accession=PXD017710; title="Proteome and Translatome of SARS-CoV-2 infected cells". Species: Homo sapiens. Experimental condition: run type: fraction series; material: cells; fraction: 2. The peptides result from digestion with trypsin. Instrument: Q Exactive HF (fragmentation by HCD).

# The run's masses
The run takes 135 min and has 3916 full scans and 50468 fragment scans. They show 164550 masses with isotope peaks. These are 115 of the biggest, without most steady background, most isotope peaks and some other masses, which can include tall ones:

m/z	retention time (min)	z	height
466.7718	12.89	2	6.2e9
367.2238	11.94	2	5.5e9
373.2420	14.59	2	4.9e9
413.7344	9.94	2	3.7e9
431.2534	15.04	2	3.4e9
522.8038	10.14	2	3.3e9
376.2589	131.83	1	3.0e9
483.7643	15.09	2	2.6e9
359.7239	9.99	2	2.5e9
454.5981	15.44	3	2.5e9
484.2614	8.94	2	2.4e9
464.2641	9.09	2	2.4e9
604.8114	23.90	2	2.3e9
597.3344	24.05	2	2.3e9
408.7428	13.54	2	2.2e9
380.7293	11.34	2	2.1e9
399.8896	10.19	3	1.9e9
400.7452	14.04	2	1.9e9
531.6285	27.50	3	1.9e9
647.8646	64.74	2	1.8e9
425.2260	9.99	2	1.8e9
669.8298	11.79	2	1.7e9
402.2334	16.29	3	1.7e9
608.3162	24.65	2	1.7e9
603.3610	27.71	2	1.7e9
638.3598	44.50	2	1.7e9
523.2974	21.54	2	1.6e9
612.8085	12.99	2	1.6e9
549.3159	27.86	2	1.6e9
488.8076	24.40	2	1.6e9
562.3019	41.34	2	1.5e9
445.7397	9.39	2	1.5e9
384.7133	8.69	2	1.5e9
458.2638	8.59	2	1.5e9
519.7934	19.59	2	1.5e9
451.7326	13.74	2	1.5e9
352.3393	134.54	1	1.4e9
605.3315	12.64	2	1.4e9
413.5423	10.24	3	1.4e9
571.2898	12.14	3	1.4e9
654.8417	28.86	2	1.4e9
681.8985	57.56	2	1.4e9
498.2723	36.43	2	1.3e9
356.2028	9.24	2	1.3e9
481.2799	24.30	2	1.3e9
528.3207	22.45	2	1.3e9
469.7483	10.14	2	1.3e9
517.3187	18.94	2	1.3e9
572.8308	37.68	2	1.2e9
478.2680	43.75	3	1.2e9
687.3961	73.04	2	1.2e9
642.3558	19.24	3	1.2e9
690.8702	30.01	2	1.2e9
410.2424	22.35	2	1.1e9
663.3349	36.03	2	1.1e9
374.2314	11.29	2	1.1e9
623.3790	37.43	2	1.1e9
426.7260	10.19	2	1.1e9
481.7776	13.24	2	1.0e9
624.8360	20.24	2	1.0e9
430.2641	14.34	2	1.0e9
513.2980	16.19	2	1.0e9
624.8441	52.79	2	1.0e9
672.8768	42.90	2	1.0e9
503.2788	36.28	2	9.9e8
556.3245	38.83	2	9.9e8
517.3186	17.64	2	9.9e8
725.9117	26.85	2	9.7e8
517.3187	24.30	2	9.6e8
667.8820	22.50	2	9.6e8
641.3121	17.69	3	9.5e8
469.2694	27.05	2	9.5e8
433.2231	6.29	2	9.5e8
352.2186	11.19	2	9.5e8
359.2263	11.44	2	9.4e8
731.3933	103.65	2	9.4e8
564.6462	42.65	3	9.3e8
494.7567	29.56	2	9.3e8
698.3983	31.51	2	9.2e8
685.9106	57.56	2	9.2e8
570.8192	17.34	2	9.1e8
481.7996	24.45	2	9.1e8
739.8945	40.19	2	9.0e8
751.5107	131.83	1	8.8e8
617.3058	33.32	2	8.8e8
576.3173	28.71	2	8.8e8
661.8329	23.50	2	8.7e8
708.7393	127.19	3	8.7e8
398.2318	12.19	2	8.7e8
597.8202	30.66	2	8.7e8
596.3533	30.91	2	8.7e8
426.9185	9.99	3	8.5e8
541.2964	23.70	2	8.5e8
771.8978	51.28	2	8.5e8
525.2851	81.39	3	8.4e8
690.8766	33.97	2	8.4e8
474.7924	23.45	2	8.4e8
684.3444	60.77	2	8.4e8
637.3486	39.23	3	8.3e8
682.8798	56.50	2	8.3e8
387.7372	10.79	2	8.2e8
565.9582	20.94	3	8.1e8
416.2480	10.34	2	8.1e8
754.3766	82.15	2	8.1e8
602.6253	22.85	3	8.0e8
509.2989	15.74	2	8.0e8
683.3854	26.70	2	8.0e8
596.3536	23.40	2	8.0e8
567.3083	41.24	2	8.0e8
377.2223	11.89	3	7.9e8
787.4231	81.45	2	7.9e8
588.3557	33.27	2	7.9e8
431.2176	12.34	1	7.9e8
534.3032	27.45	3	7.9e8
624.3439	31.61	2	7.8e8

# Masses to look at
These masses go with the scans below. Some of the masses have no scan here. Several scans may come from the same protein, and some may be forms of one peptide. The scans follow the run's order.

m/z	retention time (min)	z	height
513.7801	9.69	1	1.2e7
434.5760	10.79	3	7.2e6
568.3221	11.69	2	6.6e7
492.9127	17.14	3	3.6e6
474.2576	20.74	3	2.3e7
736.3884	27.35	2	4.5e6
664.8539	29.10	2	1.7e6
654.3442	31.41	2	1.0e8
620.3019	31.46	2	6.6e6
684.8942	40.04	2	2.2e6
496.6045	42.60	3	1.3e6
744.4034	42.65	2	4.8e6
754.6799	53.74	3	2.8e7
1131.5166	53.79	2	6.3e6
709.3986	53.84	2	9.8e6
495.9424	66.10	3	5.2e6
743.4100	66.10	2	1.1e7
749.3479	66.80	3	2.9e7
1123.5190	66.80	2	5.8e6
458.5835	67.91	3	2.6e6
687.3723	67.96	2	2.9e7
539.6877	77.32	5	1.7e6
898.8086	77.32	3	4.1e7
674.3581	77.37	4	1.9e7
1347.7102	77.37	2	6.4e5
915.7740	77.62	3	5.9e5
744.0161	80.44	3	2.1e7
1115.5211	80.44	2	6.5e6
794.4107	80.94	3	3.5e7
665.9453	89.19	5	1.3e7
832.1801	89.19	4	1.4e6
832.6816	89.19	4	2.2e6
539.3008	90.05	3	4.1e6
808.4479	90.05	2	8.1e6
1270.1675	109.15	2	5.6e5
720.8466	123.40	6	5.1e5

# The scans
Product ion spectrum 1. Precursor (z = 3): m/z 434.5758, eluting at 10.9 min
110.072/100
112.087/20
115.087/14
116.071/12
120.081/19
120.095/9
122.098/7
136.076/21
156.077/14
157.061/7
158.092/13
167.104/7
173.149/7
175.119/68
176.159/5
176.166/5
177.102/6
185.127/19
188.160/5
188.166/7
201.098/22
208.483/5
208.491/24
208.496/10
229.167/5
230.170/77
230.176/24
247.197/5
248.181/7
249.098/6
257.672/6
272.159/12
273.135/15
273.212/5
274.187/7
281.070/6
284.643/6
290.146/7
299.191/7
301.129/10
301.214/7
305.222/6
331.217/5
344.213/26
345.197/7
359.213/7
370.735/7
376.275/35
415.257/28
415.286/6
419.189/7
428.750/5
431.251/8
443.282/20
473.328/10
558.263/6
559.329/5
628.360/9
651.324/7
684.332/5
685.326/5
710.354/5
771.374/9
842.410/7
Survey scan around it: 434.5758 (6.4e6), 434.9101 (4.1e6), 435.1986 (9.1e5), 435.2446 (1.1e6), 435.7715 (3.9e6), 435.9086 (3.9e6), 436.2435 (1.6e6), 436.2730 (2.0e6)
Putative peptide: (+229.16)-NVAGGVREDR
How sure: confident
From: Mitochondrial Rho GTPase 2 (RHOT2, Q8IXI1)
Assigned peaks:
175.12: y1
290.15: y2
419.19: y3
344.21: b1
443.28: b2
628.36: b5
158.09: y1-NH3
558.26: y4-NH3
771.37: y7-NH3
842.41: y8-NH3
415.29: a2
112.09: immonium R-NH3
230.17: intact tag

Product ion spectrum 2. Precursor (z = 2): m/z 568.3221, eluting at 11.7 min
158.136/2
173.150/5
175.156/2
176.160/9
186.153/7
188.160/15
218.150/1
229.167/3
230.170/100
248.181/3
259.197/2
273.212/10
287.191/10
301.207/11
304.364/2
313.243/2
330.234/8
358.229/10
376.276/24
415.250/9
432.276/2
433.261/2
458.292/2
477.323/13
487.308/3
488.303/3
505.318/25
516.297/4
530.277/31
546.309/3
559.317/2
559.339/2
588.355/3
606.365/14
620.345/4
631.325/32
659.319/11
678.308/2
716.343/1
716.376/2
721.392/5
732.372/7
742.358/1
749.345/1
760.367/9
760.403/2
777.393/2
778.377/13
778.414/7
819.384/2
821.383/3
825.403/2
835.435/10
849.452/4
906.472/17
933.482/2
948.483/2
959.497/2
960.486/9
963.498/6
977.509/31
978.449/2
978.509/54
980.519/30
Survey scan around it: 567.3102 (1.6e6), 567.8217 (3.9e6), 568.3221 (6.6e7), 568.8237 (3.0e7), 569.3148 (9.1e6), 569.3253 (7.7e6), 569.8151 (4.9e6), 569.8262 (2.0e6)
Putative peptide: (+229.16)-AGGDETK(+229.16)
How sure: fairly confident
Close rivals: (+229.16)-GAGTDEK(+229.16) (doubtful)
Another sequence also explains some of the peaks.
From: Na(+)/H(+) exchange regulatory cofactor NHE-RF1 (NHERF1, O14745)
Assigned peaks under the best match:
376.28: y1
477.32: y2
606.37: y3
721.39: y4
778.41: y5
835.44: y6
301.21: b1
358.23: b2
415.25: b3
530.28: b4
659.32: b5
760.37: b6
588.36: y3-H2O
760.40: y5-H2O
742.36: b6-H2O
273.21: a1
330.23: a2
631.33: a5
732.37: a6
559.32: prec-H2O(2+)
230.17: intact tag

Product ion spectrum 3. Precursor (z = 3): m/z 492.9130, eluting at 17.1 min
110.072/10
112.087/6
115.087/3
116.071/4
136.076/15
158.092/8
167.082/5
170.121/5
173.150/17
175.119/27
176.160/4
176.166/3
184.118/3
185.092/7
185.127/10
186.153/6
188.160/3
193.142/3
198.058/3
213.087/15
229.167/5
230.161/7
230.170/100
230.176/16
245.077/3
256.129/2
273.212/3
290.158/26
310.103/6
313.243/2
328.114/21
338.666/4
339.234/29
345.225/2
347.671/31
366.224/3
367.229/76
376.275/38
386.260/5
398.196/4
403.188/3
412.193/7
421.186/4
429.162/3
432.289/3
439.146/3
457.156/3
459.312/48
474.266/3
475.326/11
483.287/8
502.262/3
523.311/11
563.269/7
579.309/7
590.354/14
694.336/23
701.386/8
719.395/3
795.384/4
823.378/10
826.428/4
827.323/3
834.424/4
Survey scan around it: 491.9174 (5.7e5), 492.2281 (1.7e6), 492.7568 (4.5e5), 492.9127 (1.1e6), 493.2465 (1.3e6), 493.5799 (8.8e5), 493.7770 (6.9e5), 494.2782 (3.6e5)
Putative peptide: (+229.16)-HPDDEMM(+15.99)K(+229.16)
How sure: fairly confident
From: Cartilage-associated protein (CRTAP, O75718)
Assigned peaks:
376.28: y1
523.31: y2
367.23: b1
184.12: b1(2+)
579.31: b3
290.16: b3(2+)
694.34: b4
347.67: b4(2+)
823.38: b5
412.19: b5(2+)
459.31: y2-CH4SO
590.35: y3-CH4SO
719.40: y4-CH4SO
834.42: y5-CH4SO
338.67: b4-H2O(2+)
403.19: b5-H2O(2+)
339.23: a1
795.38: a5
328.11: int. PDD
457.16: int. PDDE
110.07: immonium H
230.17: intact tag

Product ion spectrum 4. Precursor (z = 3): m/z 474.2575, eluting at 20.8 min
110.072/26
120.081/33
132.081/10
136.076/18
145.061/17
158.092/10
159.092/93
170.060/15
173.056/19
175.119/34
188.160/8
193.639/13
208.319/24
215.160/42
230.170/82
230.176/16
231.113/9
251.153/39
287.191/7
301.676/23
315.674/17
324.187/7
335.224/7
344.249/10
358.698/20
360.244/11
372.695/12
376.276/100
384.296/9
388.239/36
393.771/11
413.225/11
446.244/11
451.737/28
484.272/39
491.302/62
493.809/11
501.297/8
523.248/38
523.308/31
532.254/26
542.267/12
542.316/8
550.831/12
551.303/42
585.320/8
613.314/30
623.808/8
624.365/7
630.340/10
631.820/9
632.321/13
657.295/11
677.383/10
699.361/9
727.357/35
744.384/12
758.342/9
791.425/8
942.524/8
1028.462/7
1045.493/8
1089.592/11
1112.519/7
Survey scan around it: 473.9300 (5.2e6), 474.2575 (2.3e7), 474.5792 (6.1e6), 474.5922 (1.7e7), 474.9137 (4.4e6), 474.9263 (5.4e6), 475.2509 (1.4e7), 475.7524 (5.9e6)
Putative peptide: (+229.16)-RDENWDK(+229.16)
How sure: confident
From: Synapse-associated protein 1 (SYAP1, Q96A49)
Assigned peaks:
376.28: y1
491.30: y2
677.38: y3
791.43: y4
193.64: b1(2+)
501.30: b2
251.15: b2(2+)
630.34: b3
315.67: b3(2+)
744.38: b4
372.70: b4(2+)
1045.49: b6
523.25: b6(2+)
484.27: b2-NH3
613.31: b3-NH3
727.36: b4-NH3
1028.46: b6-NH3
159.09: immonium W
230.17: intact tag
Looks chimeric with: (+229.16)-GTYLTDETHR, charge 3, m/z 474.58; its peaks: y1 175.12, b2 388.24, y3 413.23, y4 542.27, b3 551.30, y5 657.30, y6 758.34

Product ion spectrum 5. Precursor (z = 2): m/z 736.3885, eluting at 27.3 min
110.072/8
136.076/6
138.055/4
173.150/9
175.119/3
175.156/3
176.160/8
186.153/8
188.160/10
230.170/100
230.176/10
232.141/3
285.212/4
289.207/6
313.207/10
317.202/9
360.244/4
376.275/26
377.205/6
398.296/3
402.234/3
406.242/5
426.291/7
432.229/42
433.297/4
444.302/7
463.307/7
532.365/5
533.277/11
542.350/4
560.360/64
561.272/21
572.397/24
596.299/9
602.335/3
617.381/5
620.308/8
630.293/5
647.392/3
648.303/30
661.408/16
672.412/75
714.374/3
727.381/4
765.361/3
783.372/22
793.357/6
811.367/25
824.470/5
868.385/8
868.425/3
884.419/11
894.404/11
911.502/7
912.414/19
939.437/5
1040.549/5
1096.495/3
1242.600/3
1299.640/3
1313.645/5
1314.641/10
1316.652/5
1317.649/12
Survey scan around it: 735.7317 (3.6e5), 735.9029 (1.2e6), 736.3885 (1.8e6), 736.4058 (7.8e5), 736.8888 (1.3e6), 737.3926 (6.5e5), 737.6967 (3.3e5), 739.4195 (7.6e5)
Putative peptide: (+229.16)-SDESYTPSK(+229.16)
How sure: confident
From: Anaphase-promoting complex subunit 10 (ANAPC10, Q9UM13)
Assigned peaks:
376.28: y1
463.31: y2
560.36: y3
661.41: y4
824.47: y5
911.50: y6
1040.55: y7
317.20: b1
432.23: b2
561.27: b3
648.30: b4
811.37: b5
912.41: b6
1096.50: b8
542.35: y3-H2O
630.29: b4-H2O
793.36: b5-H2O
894.40: b6-H2O
289.21: a1
533.28: a3
620.31: a4
783.37: a5
884.42: a6
727.38: prec-H2O(2+)
136.08: immonium Y
230.17: intact tag

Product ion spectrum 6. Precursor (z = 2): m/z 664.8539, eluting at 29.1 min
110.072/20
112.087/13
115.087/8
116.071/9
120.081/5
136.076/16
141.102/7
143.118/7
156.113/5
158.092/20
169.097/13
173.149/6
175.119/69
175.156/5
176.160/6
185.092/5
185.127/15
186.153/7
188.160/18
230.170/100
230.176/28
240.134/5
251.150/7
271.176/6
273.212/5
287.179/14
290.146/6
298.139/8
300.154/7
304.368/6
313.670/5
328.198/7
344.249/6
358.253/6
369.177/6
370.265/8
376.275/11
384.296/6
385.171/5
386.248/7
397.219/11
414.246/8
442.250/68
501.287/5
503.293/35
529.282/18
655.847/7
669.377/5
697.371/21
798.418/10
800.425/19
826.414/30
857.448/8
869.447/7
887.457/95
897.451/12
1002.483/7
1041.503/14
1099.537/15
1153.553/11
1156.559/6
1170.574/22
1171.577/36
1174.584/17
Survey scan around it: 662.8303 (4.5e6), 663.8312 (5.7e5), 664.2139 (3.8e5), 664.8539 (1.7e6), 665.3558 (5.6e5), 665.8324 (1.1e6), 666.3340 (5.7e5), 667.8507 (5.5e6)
Putative peptide: (+229.16)-PDSPAEASGLR
How sure: confident
From: Na(+)/H(+) exchange regulatory cofactor NHE-RF1 (NHERF1, O14745)
Assigned peaks:
175.12: y1
503.29: y5
800.43: y8
887.46: y9
1002.48: y10
442.25: b2
529.28: b3
697.37: b5
826.41: b6
897.45: b7
1041.50: b9
158.09: y1-NH3
271.18: y2-NH3
328.20: y3-NH3
414.25: y4-H2O
869.45: y9-H2O
501.29: a3
669.38: a5
798.42: a6
655.85: prec-H2O(2+)
141.10: int. PA-CO
169.10: int. PA
185.09: int. SP
298.14: int. PAE
369.18: int. PAEA
385.17: int. SPAE
112.09: immonium R-NH3
230.17: intact tag

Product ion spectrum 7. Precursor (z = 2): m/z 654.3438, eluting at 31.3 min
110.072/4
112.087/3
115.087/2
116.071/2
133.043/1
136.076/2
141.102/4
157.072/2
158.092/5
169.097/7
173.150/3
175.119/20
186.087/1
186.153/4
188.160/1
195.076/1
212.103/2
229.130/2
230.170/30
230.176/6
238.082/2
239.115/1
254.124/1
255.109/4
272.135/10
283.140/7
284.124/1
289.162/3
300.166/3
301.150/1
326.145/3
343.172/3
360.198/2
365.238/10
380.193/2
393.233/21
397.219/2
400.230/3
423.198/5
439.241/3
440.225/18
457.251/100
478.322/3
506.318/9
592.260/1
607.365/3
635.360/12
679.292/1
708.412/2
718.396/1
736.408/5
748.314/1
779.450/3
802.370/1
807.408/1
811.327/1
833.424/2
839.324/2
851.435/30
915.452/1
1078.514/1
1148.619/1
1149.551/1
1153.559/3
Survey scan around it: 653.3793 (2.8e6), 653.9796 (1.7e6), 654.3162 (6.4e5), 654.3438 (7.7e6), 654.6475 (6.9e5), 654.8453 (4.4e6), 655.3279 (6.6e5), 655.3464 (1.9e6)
Putative peptide: (+229.16)-YIETDPANR
How sure: confident
From: Gelsolin (GSN, P06396)
Assigned peaks:
175.12: y1
289.16: y2
360.20: y3
457.25: y4
229.13: y4(2+)
802.37: y7
915.45: y8
393.23: b1
506.32: b2
635.36: b3
736.41: b4
851.44: b5
158.09: y1-NH3
272.14: y2-NH3
343.17: y3-NH3
439.24: y4-H2O
440.23: y4-NH3
718.40: b4-H2O
833.42: b5-H2O
365.24: a1
478.32: a2
607.37: a3
708.41: a4
141.10: int. PA-CO
169.10: int. PA
186.09: int. AN
283.14: int. PAN
284.12: int. DPA
112.09: immonium R-NH3
136.08: immonium Y
230.17: intact tag

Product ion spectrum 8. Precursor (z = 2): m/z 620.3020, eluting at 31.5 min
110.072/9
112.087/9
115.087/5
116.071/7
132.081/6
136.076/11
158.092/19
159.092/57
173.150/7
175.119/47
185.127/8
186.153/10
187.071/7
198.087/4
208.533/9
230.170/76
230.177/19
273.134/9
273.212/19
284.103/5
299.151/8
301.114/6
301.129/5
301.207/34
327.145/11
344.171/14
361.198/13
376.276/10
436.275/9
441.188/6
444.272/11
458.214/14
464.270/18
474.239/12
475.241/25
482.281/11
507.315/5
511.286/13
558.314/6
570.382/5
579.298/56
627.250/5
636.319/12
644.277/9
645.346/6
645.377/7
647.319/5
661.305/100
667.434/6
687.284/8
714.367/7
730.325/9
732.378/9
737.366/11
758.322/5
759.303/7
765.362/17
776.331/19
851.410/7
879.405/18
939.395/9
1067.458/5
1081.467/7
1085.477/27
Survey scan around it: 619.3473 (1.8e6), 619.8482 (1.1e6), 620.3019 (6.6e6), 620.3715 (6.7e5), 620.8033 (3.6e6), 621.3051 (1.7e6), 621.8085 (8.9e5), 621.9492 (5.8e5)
Putative peptide: (+229.16)-AYN(+0.98)GENWR
How sure: confident
From: Cartilage-associated protein (CRTAP, O75718)
Assigned peaks:
175.12: y1
361.20: y2
475.24: y3
661.31: y5
776.33: y6
939.40: y7
301.21: b1
464.27: b2
579.30: b3
636.32: b4
765.36: b5
879.41: b6
158.09: y1-NH3
344.17: y2-NH3
458.21: y3-NH3
644.28: y5-NH3
758.32: y6-H2O
759.30: y6-NH3
273.21: a1
436.28: a2
737.37: a5
851.41: a6
187.07: int. GE
273.13: int. NW-CO
301.11: int. GEN
301.13: int. NW
112.09: immonium R-NH3
136.08: immonium Y
159.09: immonium W
230.17: intact tag

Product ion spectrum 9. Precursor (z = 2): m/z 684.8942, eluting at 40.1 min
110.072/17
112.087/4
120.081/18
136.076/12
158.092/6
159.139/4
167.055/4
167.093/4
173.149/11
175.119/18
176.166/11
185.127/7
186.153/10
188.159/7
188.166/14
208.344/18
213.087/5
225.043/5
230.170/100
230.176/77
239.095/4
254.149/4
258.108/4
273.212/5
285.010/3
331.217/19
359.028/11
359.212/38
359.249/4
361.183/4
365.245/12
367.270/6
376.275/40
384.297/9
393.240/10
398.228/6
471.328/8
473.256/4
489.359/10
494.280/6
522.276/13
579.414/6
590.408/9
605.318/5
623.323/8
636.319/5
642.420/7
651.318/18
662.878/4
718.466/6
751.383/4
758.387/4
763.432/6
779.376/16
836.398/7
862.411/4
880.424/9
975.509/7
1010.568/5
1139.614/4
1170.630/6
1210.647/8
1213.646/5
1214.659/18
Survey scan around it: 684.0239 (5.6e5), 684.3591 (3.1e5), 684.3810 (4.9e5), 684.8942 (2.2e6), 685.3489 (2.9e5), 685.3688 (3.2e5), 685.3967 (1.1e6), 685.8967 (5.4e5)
Putative peptide: (+229.16)-EYEQTLK(+229.16)
How sure: confident
From: Homeobox protein cut-like 1 (CUX1, P39880)
Assigned peaks:
376.28: y1
489.36: y2
590.41: y3
718.47: y4
1010.57: y6
359.21: b1
522.28: b2
651.32: b3
779.38: b4
880.42: b5
359.25: y1-NH3
862.41: b5-H2O
331.22: a1
494.28: a2
623.32: a3
751.38: a4
136.08: immonium Y
230.17: intact tag

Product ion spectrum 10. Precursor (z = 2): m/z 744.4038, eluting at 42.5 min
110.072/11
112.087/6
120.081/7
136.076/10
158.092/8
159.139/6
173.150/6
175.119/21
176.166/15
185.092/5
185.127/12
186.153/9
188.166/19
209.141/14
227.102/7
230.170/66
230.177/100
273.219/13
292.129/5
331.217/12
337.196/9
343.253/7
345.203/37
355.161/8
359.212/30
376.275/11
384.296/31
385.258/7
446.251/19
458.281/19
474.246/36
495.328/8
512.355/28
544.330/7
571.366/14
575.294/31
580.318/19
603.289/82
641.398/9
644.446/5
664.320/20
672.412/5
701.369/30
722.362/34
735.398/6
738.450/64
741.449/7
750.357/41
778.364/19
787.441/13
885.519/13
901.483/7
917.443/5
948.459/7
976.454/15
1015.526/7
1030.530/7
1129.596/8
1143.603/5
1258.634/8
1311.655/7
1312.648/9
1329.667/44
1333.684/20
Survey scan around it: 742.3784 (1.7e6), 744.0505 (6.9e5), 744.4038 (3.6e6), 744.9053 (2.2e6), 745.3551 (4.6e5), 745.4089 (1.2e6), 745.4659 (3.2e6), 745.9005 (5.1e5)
Putative peptide: (+229.16)-EVLTDNNLGQR
How sure: confident
From: Homeobox protein cut-like 1 (CUX1, P39880) (or a close relative)
Assigned peaks:
175.12: y1
701.37: y6
917.44: y8
1030.53: y9
1129.60: y10
359.21: b1
458.28: b2
571.37: b3
672.41: b4
787.44: b5
901.48: b6
1015.53: b7
158.09: y1-NH3
331.22: a1
735.40: prec-H2O(2+)
112.09: immonium R-NH3
230.17: intact tag

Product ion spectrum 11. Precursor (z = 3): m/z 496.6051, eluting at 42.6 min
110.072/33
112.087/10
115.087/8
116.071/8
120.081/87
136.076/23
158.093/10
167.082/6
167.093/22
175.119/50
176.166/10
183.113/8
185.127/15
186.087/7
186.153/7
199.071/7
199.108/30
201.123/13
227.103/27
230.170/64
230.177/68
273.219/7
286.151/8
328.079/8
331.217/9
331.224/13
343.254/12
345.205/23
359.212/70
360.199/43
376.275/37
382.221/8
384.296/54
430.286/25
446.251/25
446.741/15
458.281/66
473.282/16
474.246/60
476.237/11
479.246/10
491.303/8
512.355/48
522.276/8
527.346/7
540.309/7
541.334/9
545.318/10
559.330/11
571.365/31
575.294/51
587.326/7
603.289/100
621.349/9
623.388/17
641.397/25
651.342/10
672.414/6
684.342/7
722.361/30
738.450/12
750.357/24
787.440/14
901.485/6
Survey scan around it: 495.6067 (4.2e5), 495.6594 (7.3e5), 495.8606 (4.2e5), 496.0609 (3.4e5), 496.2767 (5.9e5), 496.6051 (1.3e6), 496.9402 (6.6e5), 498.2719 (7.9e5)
The same neutral mass as scan 10, at another charge and at about the same time. Shared peaks include that scan's b1, b2, b3, b4, b5, b6 and y1.
Putative peptide: (+229.16)-EVLTDNNLGQR
How sure: confident
From: Homeobox protein cut-like 1 (CUX1, P39880) (or a close relative)
Assigned peaks:
175.12: y1
360.20: y3
473.28: y4
587.33: y5
359.21: b1
458.28: b2
571.37: b3
672.41: b4
787.44: b5
901.49: b6
158.09: y1-NH3
286.15: y2-NH3
684.34: y6-NH3
331.22: a1
430.29: a2
112.09: immonium R-NH3
230.17: intact tag

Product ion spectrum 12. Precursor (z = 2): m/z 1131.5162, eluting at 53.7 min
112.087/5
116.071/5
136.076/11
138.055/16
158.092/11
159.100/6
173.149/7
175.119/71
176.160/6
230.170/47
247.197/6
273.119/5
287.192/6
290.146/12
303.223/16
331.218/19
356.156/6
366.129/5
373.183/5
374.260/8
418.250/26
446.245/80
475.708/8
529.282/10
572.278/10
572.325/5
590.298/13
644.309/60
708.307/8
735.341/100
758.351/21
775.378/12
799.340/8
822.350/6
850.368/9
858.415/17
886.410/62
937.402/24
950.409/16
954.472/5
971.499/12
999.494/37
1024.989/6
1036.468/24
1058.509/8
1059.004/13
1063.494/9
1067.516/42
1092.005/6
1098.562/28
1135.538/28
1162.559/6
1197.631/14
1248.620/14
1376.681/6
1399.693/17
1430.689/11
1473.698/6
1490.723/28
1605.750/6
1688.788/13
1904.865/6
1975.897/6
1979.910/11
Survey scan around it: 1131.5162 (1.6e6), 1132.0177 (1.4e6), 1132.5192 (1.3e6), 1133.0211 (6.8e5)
Putative peptide: (+229.16)-TDM(+15.99)DNQIVVSDYAQM(+15.99)DR
How sure: confident
From: T-complex protein 1 subunit delta (CCT4, P50991)
Assigned peaks:
175.12: y1
290.15: y2
799.34: y6
331.22: b1
446.25: b2
708.31: b4
822.35: b5
950.41: b6
1063.49: b7
1162.56: b8
158.09: y1-NH3
273.12: y2-NH3
373.18: y3-CH4SO
572.28: y5-CH4SO
735.34: y6-CH4SO
850.37: y7-CH4SO
937.40: y8-CH4SO
1036.47: y9-CH4SO
1135.54: y10-CH4SO
1248.62: y11-CH4SO
1376.68: y12-CH4SO
1490.72: y13-CH4SO
1605.75: y14-CH4SO
529.28: b3-CH4SO
644.31: b4-CH4SO
758.35: b5-CH4SO
886.41: b6-CH4SO
999.49: b7-CH4SO
1098.56: b8-CH4SO
1197.63: b9-CH4SO
1399.69: b11-CH4SO
303.22: a1
418.25: a2
366.13: int. SDY
112.09: immonium R-NH3
136.08: immonium Y
230.17: intact tag

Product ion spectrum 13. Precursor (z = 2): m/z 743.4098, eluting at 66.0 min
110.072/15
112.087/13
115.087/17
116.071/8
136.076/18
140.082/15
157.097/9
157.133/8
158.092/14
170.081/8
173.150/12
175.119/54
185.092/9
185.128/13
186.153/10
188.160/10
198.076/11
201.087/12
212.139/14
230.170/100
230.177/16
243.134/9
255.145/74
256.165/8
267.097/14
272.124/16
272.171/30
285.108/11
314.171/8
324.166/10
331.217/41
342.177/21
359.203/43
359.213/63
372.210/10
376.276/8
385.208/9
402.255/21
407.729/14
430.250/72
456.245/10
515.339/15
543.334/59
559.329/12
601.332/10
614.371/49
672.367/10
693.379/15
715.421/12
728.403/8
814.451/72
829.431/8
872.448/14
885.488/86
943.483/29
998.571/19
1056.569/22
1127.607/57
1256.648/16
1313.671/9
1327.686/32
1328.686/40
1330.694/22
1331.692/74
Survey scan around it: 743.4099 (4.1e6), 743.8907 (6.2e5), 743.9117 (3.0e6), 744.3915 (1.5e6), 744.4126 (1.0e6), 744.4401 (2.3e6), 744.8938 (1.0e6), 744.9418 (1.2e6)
Putative peptide: (+229.16)-EALAEAALESPR
How sure: confident
From: Na(+)/H(+) exchange regulatory cofactor NHE-RF1 (NHERF1, O14745)
Assigned peaks:
175.12: y1
272.17: y2
359.20: y3
601.33: y5
672.37: y6
372.21: y7(2+)
872.45: y8
943.48: y9
1056.57: y10
359.21: b1
430.25: b2
543.33: b3
614.37: b4
814.45: b6
885.49: b7
998.57: b8
1127.61: b9
158.09: y1-NH3
255.15: y2-NH3
342.18: y3-NH3
331.22: a1
402.26: a2
515.34: a3
157.10: int. SP-CO
157.13: int. AL-CO
185.09: int. SP
185.13: int. AL
201.09: int. AE
243.13: int. LE
256.17: int. ALA
272.12: int. AEA
314.17: int. LAE
385.21: int. ALAE
112.09: immonium R-NH3
230.17: intact tag

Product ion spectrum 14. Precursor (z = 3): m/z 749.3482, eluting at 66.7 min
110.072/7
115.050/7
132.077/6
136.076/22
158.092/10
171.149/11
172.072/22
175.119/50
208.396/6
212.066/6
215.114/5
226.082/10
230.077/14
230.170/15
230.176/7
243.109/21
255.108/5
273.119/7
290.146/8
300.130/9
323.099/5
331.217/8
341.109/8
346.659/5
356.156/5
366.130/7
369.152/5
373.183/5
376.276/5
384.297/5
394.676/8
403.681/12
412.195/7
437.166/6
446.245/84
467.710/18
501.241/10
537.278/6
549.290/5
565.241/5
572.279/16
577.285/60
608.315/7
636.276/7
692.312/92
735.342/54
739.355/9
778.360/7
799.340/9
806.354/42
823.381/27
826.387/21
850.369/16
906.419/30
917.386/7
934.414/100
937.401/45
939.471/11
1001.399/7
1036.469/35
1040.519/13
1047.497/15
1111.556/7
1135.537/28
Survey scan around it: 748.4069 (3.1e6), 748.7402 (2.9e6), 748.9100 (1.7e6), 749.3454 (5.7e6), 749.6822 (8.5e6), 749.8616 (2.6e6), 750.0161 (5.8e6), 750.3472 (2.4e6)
Against scan 12, this peptide measures about 16.00 Da lighter. The peaks in common include scan 12's b1, b2, y1, y2 and y6. Shifted by that mass: scan 12's b4 to 692.31, b5 to 806.35, b6 to 934.41, b7 to 1047.50.
Putative peptide: (+229.16)-TDMDNQIVVSDYAQM(+15.99)DR
How sure: confident
From: T-complex protein 1 subunit delta (CCT4, P50991)
Assigned peaks:
175.12: y1
290.15: y2
565.24: y4
636.28: y5
799.34: y6
1001.40: y8
331.22: b1
446.25: b2
577.29: b3
692.31: b4
806.35: b5
934.41: b6
1047.50: b7
158.09: y1-NH3
273.12: y2-NH3
373.18: y3-CH4SO
501.24: y4-CH4SO
572.28: y5-CH4SO
735.34: y6-CH4SO
850.37: y7-CH4SO
937.40: y8-CH4SO
1036.47: y9-CH4SO
1135.54: y10-CH4SO
917.39: b6-NH3
549.29: a3
778.36: a5
906.42: a6
215.11: int. NQ-CO
230.08: int. DN
243.11: int. NQ
366.13: int. SDY
437.17: int. SDYA
136.08: immonium Y
230.17: intact tag

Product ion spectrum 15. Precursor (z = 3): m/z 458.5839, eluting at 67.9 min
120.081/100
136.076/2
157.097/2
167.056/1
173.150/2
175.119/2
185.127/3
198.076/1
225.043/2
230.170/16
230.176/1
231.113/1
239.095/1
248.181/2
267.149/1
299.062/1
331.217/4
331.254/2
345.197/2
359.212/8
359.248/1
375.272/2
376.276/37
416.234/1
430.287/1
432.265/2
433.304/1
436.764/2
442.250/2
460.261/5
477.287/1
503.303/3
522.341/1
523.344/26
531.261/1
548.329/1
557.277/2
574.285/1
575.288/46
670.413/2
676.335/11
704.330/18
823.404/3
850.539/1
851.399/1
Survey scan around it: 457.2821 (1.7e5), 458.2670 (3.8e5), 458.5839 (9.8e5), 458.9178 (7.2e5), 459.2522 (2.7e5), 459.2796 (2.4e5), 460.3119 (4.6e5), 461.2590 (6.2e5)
Putative peptide: (+229.16)-ETDEFFK(+229.16)
How sure: confident
From: Na(+)/H(+) exchange regulatory cofactor NHE-RF1 (NHERF1, O14745)
Assigned peaks:
376.28: y1
523.34: y2
670.41: y3
359.21: b1
460.26: b2
575.29: b3
704.33: b4
851.40: b5
359.25: y1-NH3
442.25: b2-H2O
557.28: b3-H2O
331.22: a1
432.27: a2
676.34: a4
823.40: a5
120.08: immonium F
230.17: intact tag

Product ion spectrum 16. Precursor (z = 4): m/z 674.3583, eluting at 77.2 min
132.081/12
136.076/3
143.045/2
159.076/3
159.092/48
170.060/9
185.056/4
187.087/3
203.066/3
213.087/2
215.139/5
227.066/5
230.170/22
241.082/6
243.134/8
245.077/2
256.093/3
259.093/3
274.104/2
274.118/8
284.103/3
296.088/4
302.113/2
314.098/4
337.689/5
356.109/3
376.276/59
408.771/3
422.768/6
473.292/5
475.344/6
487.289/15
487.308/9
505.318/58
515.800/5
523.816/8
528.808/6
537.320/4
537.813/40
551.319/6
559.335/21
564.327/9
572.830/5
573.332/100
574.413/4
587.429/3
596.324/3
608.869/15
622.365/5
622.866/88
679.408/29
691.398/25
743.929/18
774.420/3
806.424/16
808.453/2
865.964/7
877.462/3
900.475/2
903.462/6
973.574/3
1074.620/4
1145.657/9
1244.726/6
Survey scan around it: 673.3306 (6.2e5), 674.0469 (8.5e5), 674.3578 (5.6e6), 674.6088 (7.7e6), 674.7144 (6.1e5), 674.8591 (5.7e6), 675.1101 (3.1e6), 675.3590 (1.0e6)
Putative peptide: (+229.16)-K(+229.16)QEETAVLEEDSADWEK(+229.16)
How sure: confident
From: Synapse-associated protein 1 (SYAP1, Q96A49)
Assigned peaks:
376.28: y1
505.32: y2
691.40: y3
806.42: y4
877.46: y5
587.43: b1
422.77: b3(2+)
973.57: b4
487.29: b4(2+)
1074.62: b5
537.81: b5(2+)
1145.66: b6
573.33: b6(2+)
1244.73: b7
622.87: b7(2+)
679.41: b8(2+)
743.93: b9(2+)
808.45: b10(2+)
865.96: b11(2+)
487.31: y2-H2O
337.69: y3-NH3(2+)
528.81: b5-H2O(2+)
564.33: b6-H2O(2+)
900.48: b12-H2O(2+)
159.08: int. SA
185.06: int. DS-H2O
203.07: int. DS
215.14: int. LE-CO
227.07: int. ED-H2O
241.08: int. EE-H2O
243.13: int. LE
245.08: int. ED
256.09: int. DSA-H2O
259.09: int. EE
274.10: int. DSA
274.12: int. DW-CO
302.11: int. DW
159.09: immonium W
230.17: intact tag

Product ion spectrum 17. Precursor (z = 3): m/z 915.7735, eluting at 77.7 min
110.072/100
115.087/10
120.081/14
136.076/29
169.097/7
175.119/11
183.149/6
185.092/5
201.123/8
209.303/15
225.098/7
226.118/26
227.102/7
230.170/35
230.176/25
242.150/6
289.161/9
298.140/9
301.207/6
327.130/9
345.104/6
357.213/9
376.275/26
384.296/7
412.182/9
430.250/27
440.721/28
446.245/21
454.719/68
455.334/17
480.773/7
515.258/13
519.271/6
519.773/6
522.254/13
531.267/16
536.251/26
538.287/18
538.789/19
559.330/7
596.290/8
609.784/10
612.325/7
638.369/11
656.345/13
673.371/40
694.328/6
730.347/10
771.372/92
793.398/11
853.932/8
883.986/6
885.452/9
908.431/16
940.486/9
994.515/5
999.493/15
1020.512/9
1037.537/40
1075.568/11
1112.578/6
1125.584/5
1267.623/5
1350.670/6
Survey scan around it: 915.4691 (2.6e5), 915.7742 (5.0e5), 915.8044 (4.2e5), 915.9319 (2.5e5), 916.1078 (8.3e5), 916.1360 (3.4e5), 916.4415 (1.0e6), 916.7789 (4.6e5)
Putative peptide: (+229.16)-AEPEDHYFLM(+15.99)TEPPLNTPENR
How sure: confident
From: Actin-related protein 3B (ACTR3B, Q9P1U1)
Assigned peaks:
175.12: y1
289.16: y2
515.26: y4
730.35: y6
940.49: y8
1037.54: y9
519.27: y9(2+)
1267.62: y11
301.21: b1
430.25: b2
656.35: b4
771.37: b5
908.43: b6
454.72: b6(2+)
536.25: b7(2+)
609.78: b8(2+)
1020.51: y9-NH3
1350.67: y12-CH4SO
227.10: int. EP
110.07: immonium H
120.08: immonium F
136.08: immonium Y
230.17: intact tag
519.77: y9(2+) M+1

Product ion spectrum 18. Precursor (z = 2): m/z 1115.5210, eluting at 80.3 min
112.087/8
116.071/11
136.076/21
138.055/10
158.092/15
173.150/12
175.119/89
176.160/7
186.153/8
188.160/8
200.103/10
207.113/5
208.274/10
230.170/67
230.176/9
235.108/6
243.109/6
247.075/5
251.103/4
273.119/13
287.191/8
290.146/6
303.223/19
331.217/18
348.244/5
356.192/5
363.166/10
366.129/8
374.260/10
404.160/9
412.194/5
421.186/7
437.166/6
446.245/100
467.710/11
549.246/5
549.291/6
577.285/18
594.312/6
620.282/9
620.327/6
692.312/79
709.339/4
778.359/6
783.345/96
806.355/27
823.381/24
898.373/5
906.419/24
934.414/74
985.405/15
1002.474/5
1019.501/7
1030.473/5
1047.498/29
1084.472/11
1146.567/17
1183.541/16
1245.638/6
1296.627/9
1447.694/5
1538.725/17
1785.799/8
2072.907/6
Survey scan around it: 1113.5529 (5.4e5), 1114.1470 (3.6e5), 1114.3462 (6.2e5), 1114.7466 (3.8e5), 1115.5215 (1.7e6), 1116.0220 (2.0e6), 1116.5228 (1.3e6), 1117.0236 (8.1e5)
Relative to scan 14, the neutral mass is about 16.00 Da lighter. Recurring here: scan 14's b2, b3, b4, b5, b6, b7, y1 and y2. Moved by the same mass: scan 14's y4 to 549.25, y5 to 620.28, y6 to 783.35, y8 to 985.41.
Putative peptide: (+229.16)-TDMDNQIVVSDYAQMDR
How sure: confident
From: T-complex protein 1 subunit delta (CCT4, P50991)
Assigned peaks:
175.12: y1
290.15: y2
421.19: y3
549.25: y4
620.28: y5
783.35: y6
898.37: y7
985.41: y8
1084.47: y9
1183.54: y10
1296.63: y11
1538.73: y13
331.22: b1
446.25: b2
577.29: b3
692.31: b4
806.36: b5
934.41: b6
1047.50: b7
1146.57: b8
1245.64: b9
1447.69: b11
158.09: y1-NH3
273.12: y2-NH3
404.16: y3-NH3
1030.47: b7-NH3
303.22: a1
549.29: a3
778.36: a5
906.42: a6
1019.50: a7
200.10: int. AQ
207.11: int. YA-CO
235.11: int. YA
243.11: int. NQ
247.08: int. DM
356.19: int. NQI
363.17: int. YAQ
366.13: int. SDY
437.17: int. SDYA
112.09: immonium R-NH3
136.08: immonium Y
230.17: intact tag

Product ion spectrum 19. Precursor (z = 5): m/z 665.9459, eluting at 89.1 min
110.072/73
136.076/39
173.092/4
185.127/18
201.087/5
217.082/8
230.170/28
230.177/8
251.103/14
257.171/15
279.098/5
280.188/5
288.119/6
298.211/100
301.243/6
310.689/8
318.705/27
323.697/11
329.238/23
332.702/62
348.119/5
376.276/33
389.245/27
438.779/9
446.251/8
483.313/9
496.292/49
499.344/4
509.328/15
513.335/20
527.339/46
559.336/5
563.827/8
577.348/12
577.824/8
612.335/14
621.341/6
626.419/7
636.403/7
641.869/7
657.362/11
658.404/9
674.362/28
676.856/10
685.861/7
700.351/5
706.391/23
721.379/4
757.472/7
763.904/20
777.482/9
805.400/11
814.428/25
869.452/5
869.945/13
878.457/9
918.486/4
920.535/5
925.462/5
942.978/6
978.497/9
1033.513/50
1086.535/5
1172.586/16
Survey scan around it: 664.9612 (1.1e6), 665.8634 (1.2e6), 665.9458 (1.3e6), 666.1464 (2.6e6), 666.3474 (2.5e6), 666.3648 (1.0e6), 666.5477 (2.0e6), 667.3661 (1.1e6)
Putative peptide: (+229.16)-VPTHIVDYSEAEQTDEELREEIHK(+229.16)
How sure: confident
From: Mitochondrial Rho GTPase 2 (RHOT2, Q8IXI1)
Assigned peaks:
376.28: y1
513.34: y2
257.17: y2(2+)
626.42: y3
577.35: y7(2+)
641.87: y8(2+)
706.39: y9(2+)
763.90: y10(2+)
814.43: y11(2+)
878.46: y12(2+)
942.98: y13(2+)
978.50: y14(2+)
1086.54: y16(2+)
329.24: b1
527.34: b3
332.70: b4(2+)
777.48: b5
389.25: b5(2+)
438.78: b6(2+)
496.29: b7(2+)
577.82: b8(2+)
621.34: b9(2+)
685.86: b10(2+)
721.38: b11(2+)
869.45: y12-H2O(2+)
869.95: y12-NH3(2+)
509.33: b3-H2O
323.70: b4-H2O(2+)
612.34: b9-H2O(2+)
676.86: b10-H2O(2+)
301.24: a1
499.34: a3
173.09: int. EA-CO
201.09: int. EA
217.08: int. SE
251.10: int. YS
279.10: int. DY
288.12: int. SEA
110.07: immonium H
136.08: immonium Y
230.17: intact tag

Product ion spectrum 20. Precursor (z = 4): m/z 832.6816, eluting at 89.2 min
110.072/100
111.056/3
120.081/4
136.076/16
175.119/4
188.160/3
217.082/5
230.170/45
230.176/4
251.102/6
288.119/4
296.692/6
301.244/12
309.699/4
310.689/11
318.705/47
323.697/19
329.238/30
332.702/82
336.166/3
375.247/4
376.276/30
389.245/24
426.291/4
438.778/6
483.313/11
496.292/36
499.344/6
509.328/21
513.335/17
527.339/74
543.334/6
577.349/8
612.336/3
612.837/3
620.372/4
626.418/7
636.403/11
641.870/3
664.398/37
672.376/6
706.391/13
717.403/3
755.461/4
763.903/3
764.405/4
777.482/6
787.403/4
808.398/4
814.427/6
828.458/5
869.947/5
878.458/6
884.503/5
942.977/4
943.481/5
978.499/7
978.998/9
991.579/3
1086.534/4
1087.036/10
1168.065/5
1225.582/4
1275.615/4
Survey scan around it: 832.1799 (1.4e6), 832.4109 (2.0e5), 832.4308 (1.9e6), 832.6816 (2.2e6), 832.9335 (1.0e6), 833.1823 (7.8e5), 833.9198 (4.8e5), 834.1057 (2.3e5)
Putative peptide: (+229.16)-VPTHIVDYSEAEQTDEELREEIHK(+229.16) via the M+2 peak
How sure: confident
From: Mitochondrial Rho GTPase 2 (RHOT2, Q8IXI1)
Assigned peaks:
376.28: y1
513.34: y2
626.42: y3
755.46: y4
884.50: y5
577.35: y7(2+)
641.87: y8(2+)
706.39: y9(2+)
763.90: y10(2+)
814.43: y11(2+)
878.46: y12(2+)
942.98: y13(2+)
978.50: y14(2+)
1086.53: y16(2+)
1168.07: y17(2+)
1225.58: y18(2+)
329.24: b1
426.29: b2
527.34: b3
664.40: b4
332.70: b4(2+)
777.48: b5
389.25: b5(2+)
438.78: b6(2+)
991.58: b7
496.29: b7(2+)
869.95: y12-NH3(2+)
509.33: b3-H2O
323.70: b4-H2O(2+)
612.34: b9-H2O(2+)
301.24: a1
499.34: a3
636.40: a4
217.08: int. SE
251.10: int. YS
288.12: int. SEA
336.17: int. PTH
110.07: immonium H
136.08: immonium Y
230.17: intact tag
612.84: b9-H2O(2+) M+1
764.41: y10(2+) M+1
943.48: y13(2+) M+1
979.00: y14(2+) M+1
1087.04: y16(2+) M+1

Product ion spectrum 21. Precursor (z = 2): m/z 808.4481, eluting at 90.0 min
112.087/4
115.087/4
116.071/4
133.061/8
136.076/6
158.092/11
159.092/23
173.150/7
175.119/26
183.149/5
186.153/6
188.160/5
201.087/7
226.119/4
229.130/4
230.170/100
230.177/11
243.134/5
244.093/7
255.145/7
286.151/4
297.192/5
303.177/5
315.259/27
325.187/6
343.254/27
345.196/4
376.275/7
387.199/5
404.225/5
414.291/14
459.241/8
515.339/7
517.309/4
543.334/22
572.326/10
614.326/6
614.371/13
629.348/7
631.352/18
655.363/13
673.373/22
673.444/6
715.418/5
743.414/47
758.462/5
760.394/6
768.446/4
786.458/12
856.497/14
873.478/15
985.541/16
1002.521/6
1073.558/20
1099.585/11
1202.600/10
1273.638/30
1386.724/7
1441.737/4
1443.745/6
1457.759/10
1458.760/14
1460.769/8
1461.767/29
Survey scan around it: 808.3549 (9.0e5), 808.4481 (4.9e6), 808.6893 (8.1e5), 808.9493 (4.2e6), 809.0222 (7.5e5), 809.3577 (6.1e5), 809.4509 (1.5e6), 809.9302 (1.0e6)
Putative peptide: (+229.16)-IAEAEIENLTGAR
How sure: confident
From: Deubiquitinase OTUD6B (OTUD6B, Q8N6M0)
Assigned peaks:
175.12: y1
303.18: y3
404.23: y4
517.31: y5
631.35: y6
760.39: y7
873.48: y8
1002.52: y9
1073.56: y10
1202.60: y11
1273.64: y12
343.25: b1
414.29: b2
543.33: b3
614.37: b4
743.41: b5
856.50: b6
985.54: b7
1099.59: b8
158.09: y1-NH3
229.13: y2-NH3
286.15: y3-NH3
387.20: y4-NH3
614.33: y6-NH3
315.26: a1
515.34: a3
715.42: a5
201.09: int. AE
243.13: int. EI
244.09: int. EN
112.09: immonium R-NH3
230.17: intact tag

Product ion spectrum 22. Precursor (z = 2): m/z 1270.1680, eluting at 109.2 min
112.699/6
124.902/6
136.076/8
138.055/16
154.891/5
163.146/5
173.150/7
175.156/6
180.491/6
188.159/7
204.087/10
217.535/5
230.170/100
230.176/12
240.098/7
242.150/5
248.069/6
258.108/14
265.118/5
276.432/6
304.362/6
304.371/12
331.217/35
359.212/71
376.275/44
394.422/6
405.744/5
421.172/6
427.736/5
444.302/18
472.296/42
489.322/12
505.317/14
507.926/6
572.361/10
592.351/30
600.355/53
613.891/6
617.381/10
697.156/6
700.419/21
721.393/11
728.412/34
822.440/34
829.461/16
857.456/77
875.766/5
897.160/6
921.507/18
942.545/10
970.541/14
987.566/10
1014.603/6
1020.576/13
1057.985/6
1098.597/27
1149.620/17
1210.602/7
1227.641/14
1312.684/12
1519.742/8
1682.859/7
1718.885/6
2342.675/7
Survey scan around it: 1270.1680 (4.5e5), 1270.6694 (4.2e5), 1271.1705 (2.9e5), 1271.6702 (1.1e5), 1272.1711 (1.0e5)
Putative peptide: (+229.16)-ELQQELQEYEVVTESEK(+229.16)
How sure: confident
From: Synapse-associated protein 1 (SYAP1, Q96A49)
Assigned peaks:
376.28: y1
505.32: y2
592.35: y3
721.39: y4
822.44: y5
921.51: y6
1020.58: y7
1149.62: y8
1312.68: y9
1682.86: y12
359.21: b1
472.30: b2
600.36: b3
728.41: b4
857.46: b5
970.54: b6
1098.60: b7
1227.64: b8
1519.74: b10
331.22: a1
444.30: a2
572.36: a3
700.42: a4
829.46: a5
942.55: a6
240.10: int. QE-H2O
242.15: int. LQ
258.11: int. QE
421.17: int. QEY
136.08: immonium Y
230.17: intact tag

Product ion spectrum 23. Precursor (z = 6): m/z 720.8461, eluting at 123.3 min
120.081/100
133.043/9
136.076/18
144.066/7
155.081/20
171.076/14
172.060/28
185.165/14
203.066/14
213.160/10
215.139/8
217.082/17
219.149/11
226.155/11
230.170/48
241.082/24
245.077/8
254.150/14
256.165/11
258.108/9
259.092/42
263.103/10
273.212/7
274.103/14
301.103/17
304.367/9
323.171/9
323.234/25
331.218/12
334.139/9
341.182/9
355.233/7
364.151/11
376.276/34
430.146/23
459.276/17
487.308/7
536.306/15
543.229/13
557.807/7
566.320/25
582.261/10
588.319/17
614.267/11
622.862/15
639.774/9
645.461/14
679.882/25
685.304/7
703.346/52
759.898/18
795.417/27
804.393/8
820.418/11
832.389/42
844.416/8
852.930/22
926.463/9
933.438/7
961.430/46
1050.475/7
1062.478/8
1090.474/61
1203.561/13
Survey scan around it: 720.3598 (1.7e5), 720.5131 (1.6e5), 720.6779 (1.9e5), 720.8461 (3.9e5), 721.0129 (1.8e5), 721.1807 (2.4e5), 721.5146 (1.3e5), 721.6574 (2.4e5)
Putative peptide: (+229.16)-TQEDEEEISTSPGVSEFVSDAFDAC(+57.02)NLNQEDLRK(+229.16) via the M+2 peak
How sure: confident
From: Synapse-associated protein 1 (SYAP1, Q96A49)
Assigned peaks:
376.28: y1
645.46: y3
323.23: y3(2+)
566.32: y7(2+)
622.86: y8(2+)
679.88: y9(2+)
759.90: y10(2+)
795.42: y11(2+)
852.93: y12(2+)
926.46: y13(2+)
331.22: b1
459.28: b2
588.32: b3
703.35: b4
832.39: b5
961.43: b6
1090.47: b7
1203.56: b8
557.81: y7-NH3(2+)
844.42: y12-NH3(2+)
804.39: a5
933.44: a6
1062.48: a7
155.08: int. PG
203.07: int. SD
217.08: int. SE
241.08: int. EE-H2O
245.08: int. ED
254.15: int. PGV
258.11: int. QE
259.09: int. EE
263.10: int. FD
274.10: int. SDA
334.14: int. DAF
341.18: int. SPGV
364.15: int. SEF
120.08: immonium F
133.04: immonium C(cam)
230.17: intact tag

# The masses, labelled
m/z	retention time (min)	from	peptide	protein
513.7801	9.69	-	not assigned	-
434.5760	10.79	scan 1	(+229.16)-NVAGGVREDR	RHOT2
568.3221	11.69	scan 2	(+229.16)-AGGDETK(+229.16)	NHERF1
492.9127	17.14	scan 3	(+229.16)-HPDDEMM(+15.99)K(+229.16)	CRTAP
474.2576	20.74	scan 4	(+229.16)-RDENWDK(+229.16)	SYAP1
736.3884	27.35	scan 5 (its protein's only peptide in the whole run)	(+229.16)-SDESYTPSK(+229.16)	ANAPC10 (rests on one peptide)
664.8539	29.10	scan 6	(+229.16)-PDSPAEASGLR	NHERF1
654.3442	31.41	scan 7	(+229.16)-YIETDPANR	GSN
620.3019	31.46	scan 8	(+229.16)-AYN(+0.98)GENWR	CRTAP
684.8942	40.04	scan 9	(+229.16)-EYEQTLK(+229.16)	CUX1
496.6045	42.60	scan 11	(+229.16)-EVLTDNNLGQR	CUX1 (or a close relative)
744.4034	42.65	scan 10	(+229.16)-EVLTDNNLGQR	CUX1 (or a close relative)
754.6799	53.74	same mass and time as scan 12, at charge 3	(+229.16)-TDM(+15.99)DNQIVVSDYAQM(+15.99)DR	CCT4
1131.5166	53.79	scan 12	(+229.16)-TDM(+15.99)DNQIVVSDYAQM(+15.99)DR	CCT4
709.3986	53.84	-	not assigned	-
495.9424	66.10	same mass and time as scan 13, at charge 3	(+229.16)-EALAEAALESPR	NHERF1
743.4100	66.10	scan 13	(+229.16)-EALAEAALESPR	NHERF1
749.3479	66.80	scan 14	(+229.16)-TDMDNQIVVSDYAQM(+15.99)DR	CCT4
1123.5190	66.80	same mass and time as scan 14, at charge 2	(+229.16)-TDMDNQIVVSDYAQM(+15.99)DR	CCT4
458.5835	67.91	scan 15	(+229.16)-ETDEFFK(+229.16)	NHERF1
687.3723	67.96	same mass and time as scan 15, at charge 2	(+229.16)-ETDEFFK(+229.16)	NHERF1
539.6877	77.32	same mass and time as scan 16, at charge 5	(+229.16)-K(+229.16)QEETAVLEEDSADWEK(+229.16)	SYAP1
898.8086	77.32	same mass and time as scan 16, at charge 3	(+229.16)-K(+229.16)QEETAVLEEDSADWEK(+229.16)	SYAP1
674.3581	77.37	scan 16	(+229.16)-K(+229.16)QEETAVLEEDSADWEK(+229.16)	SYAP1
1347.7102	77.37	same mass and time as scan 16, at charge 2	(+229.16)-K(+229.16)QEETAVLEEDSADWEK(+229.16)	SYAP1
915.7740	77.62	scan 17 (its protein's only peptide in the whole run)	(+229.16)-AEPEDHYFLM(+15.99)TEPPLNTPENR	ACTR3B (rests on one peptide)
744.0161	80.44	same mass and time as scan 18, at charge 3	(+229.16)-TDMDNQIVVSDYAQMDR	CCT4
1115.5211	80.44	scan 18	(+229.16)-TDMDNQIVVSDYAQMDR	CCT4
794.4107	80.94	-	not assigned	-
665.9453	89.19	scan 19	(+229.16)-VPTHIVDYSEAEQTDEELREEIHK(+229.16)	RHOT2
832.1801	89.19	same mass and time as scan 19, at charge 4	(+229.16)-VPTHIVDYSEAEQTDEELREEIHK(+229.16)	RHOT2
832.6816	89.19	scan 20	(+229.16)-VPTHIVDYSEAEQTDEELREEIHK(+229.16) via the M+2 peak	RHOT2
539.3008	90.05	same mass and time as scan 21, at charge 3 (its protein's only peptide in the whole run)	(+229.16)-IAEAEIENLTGAR	OTUD6B (rests on one peptide)
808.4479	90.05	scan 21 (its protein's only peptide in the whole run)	(+229.16)-IAEAEIENLTGAR	OTUD6B (rests on one peptide)
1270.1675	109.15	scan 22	(+229.16)-ELQQELQEYEVVTESEK(+229.16)	SYAP1
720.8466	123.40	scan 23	(+229.16)-TQEDEEEISTSPGVSEFVSDAFDAC(+57.02)NLNQEDLRK(+229.16) via the M+2 peak	SYAP1

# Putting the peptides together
- Scans 1, 19 and 20: 2 peptides of Mitochondrial Rho GTPase 2 (RHOT2, Q8IXI1). These scans cover residues 51-74 and 236-245 of its 618 residues.
- Scans 2, 6, 13 and 15: 4 peptides of Na(+)/H(+) exchange regulatory cofactor NHE-RF1 (NHERF1, O14745). These scans cover residues 184-194, 221-227, 234-240 and 271-282 of its 358 residues.
- Scans 3 and 8: 2 peptides of Cartilage-associated protein (CRTAP, O75718). These scans cover residues 175-182 and 216-223 of its 401 residues.
- Scans 4, 16, 22 and 23: 4 peptides of Synapse-associated protein 1 (SYAP1, Q96A49). These scans cover residues 259-292 and 302-342 of its 352 residues.
- Scans 9, 10 and 11: 2 peptides of Homeobox protein cut-like 1 (CUX1, P39880). These scans cover residues 148-154 and 1137-1147 of its 1505 residues. 1 of the peptides could also come from a close relative.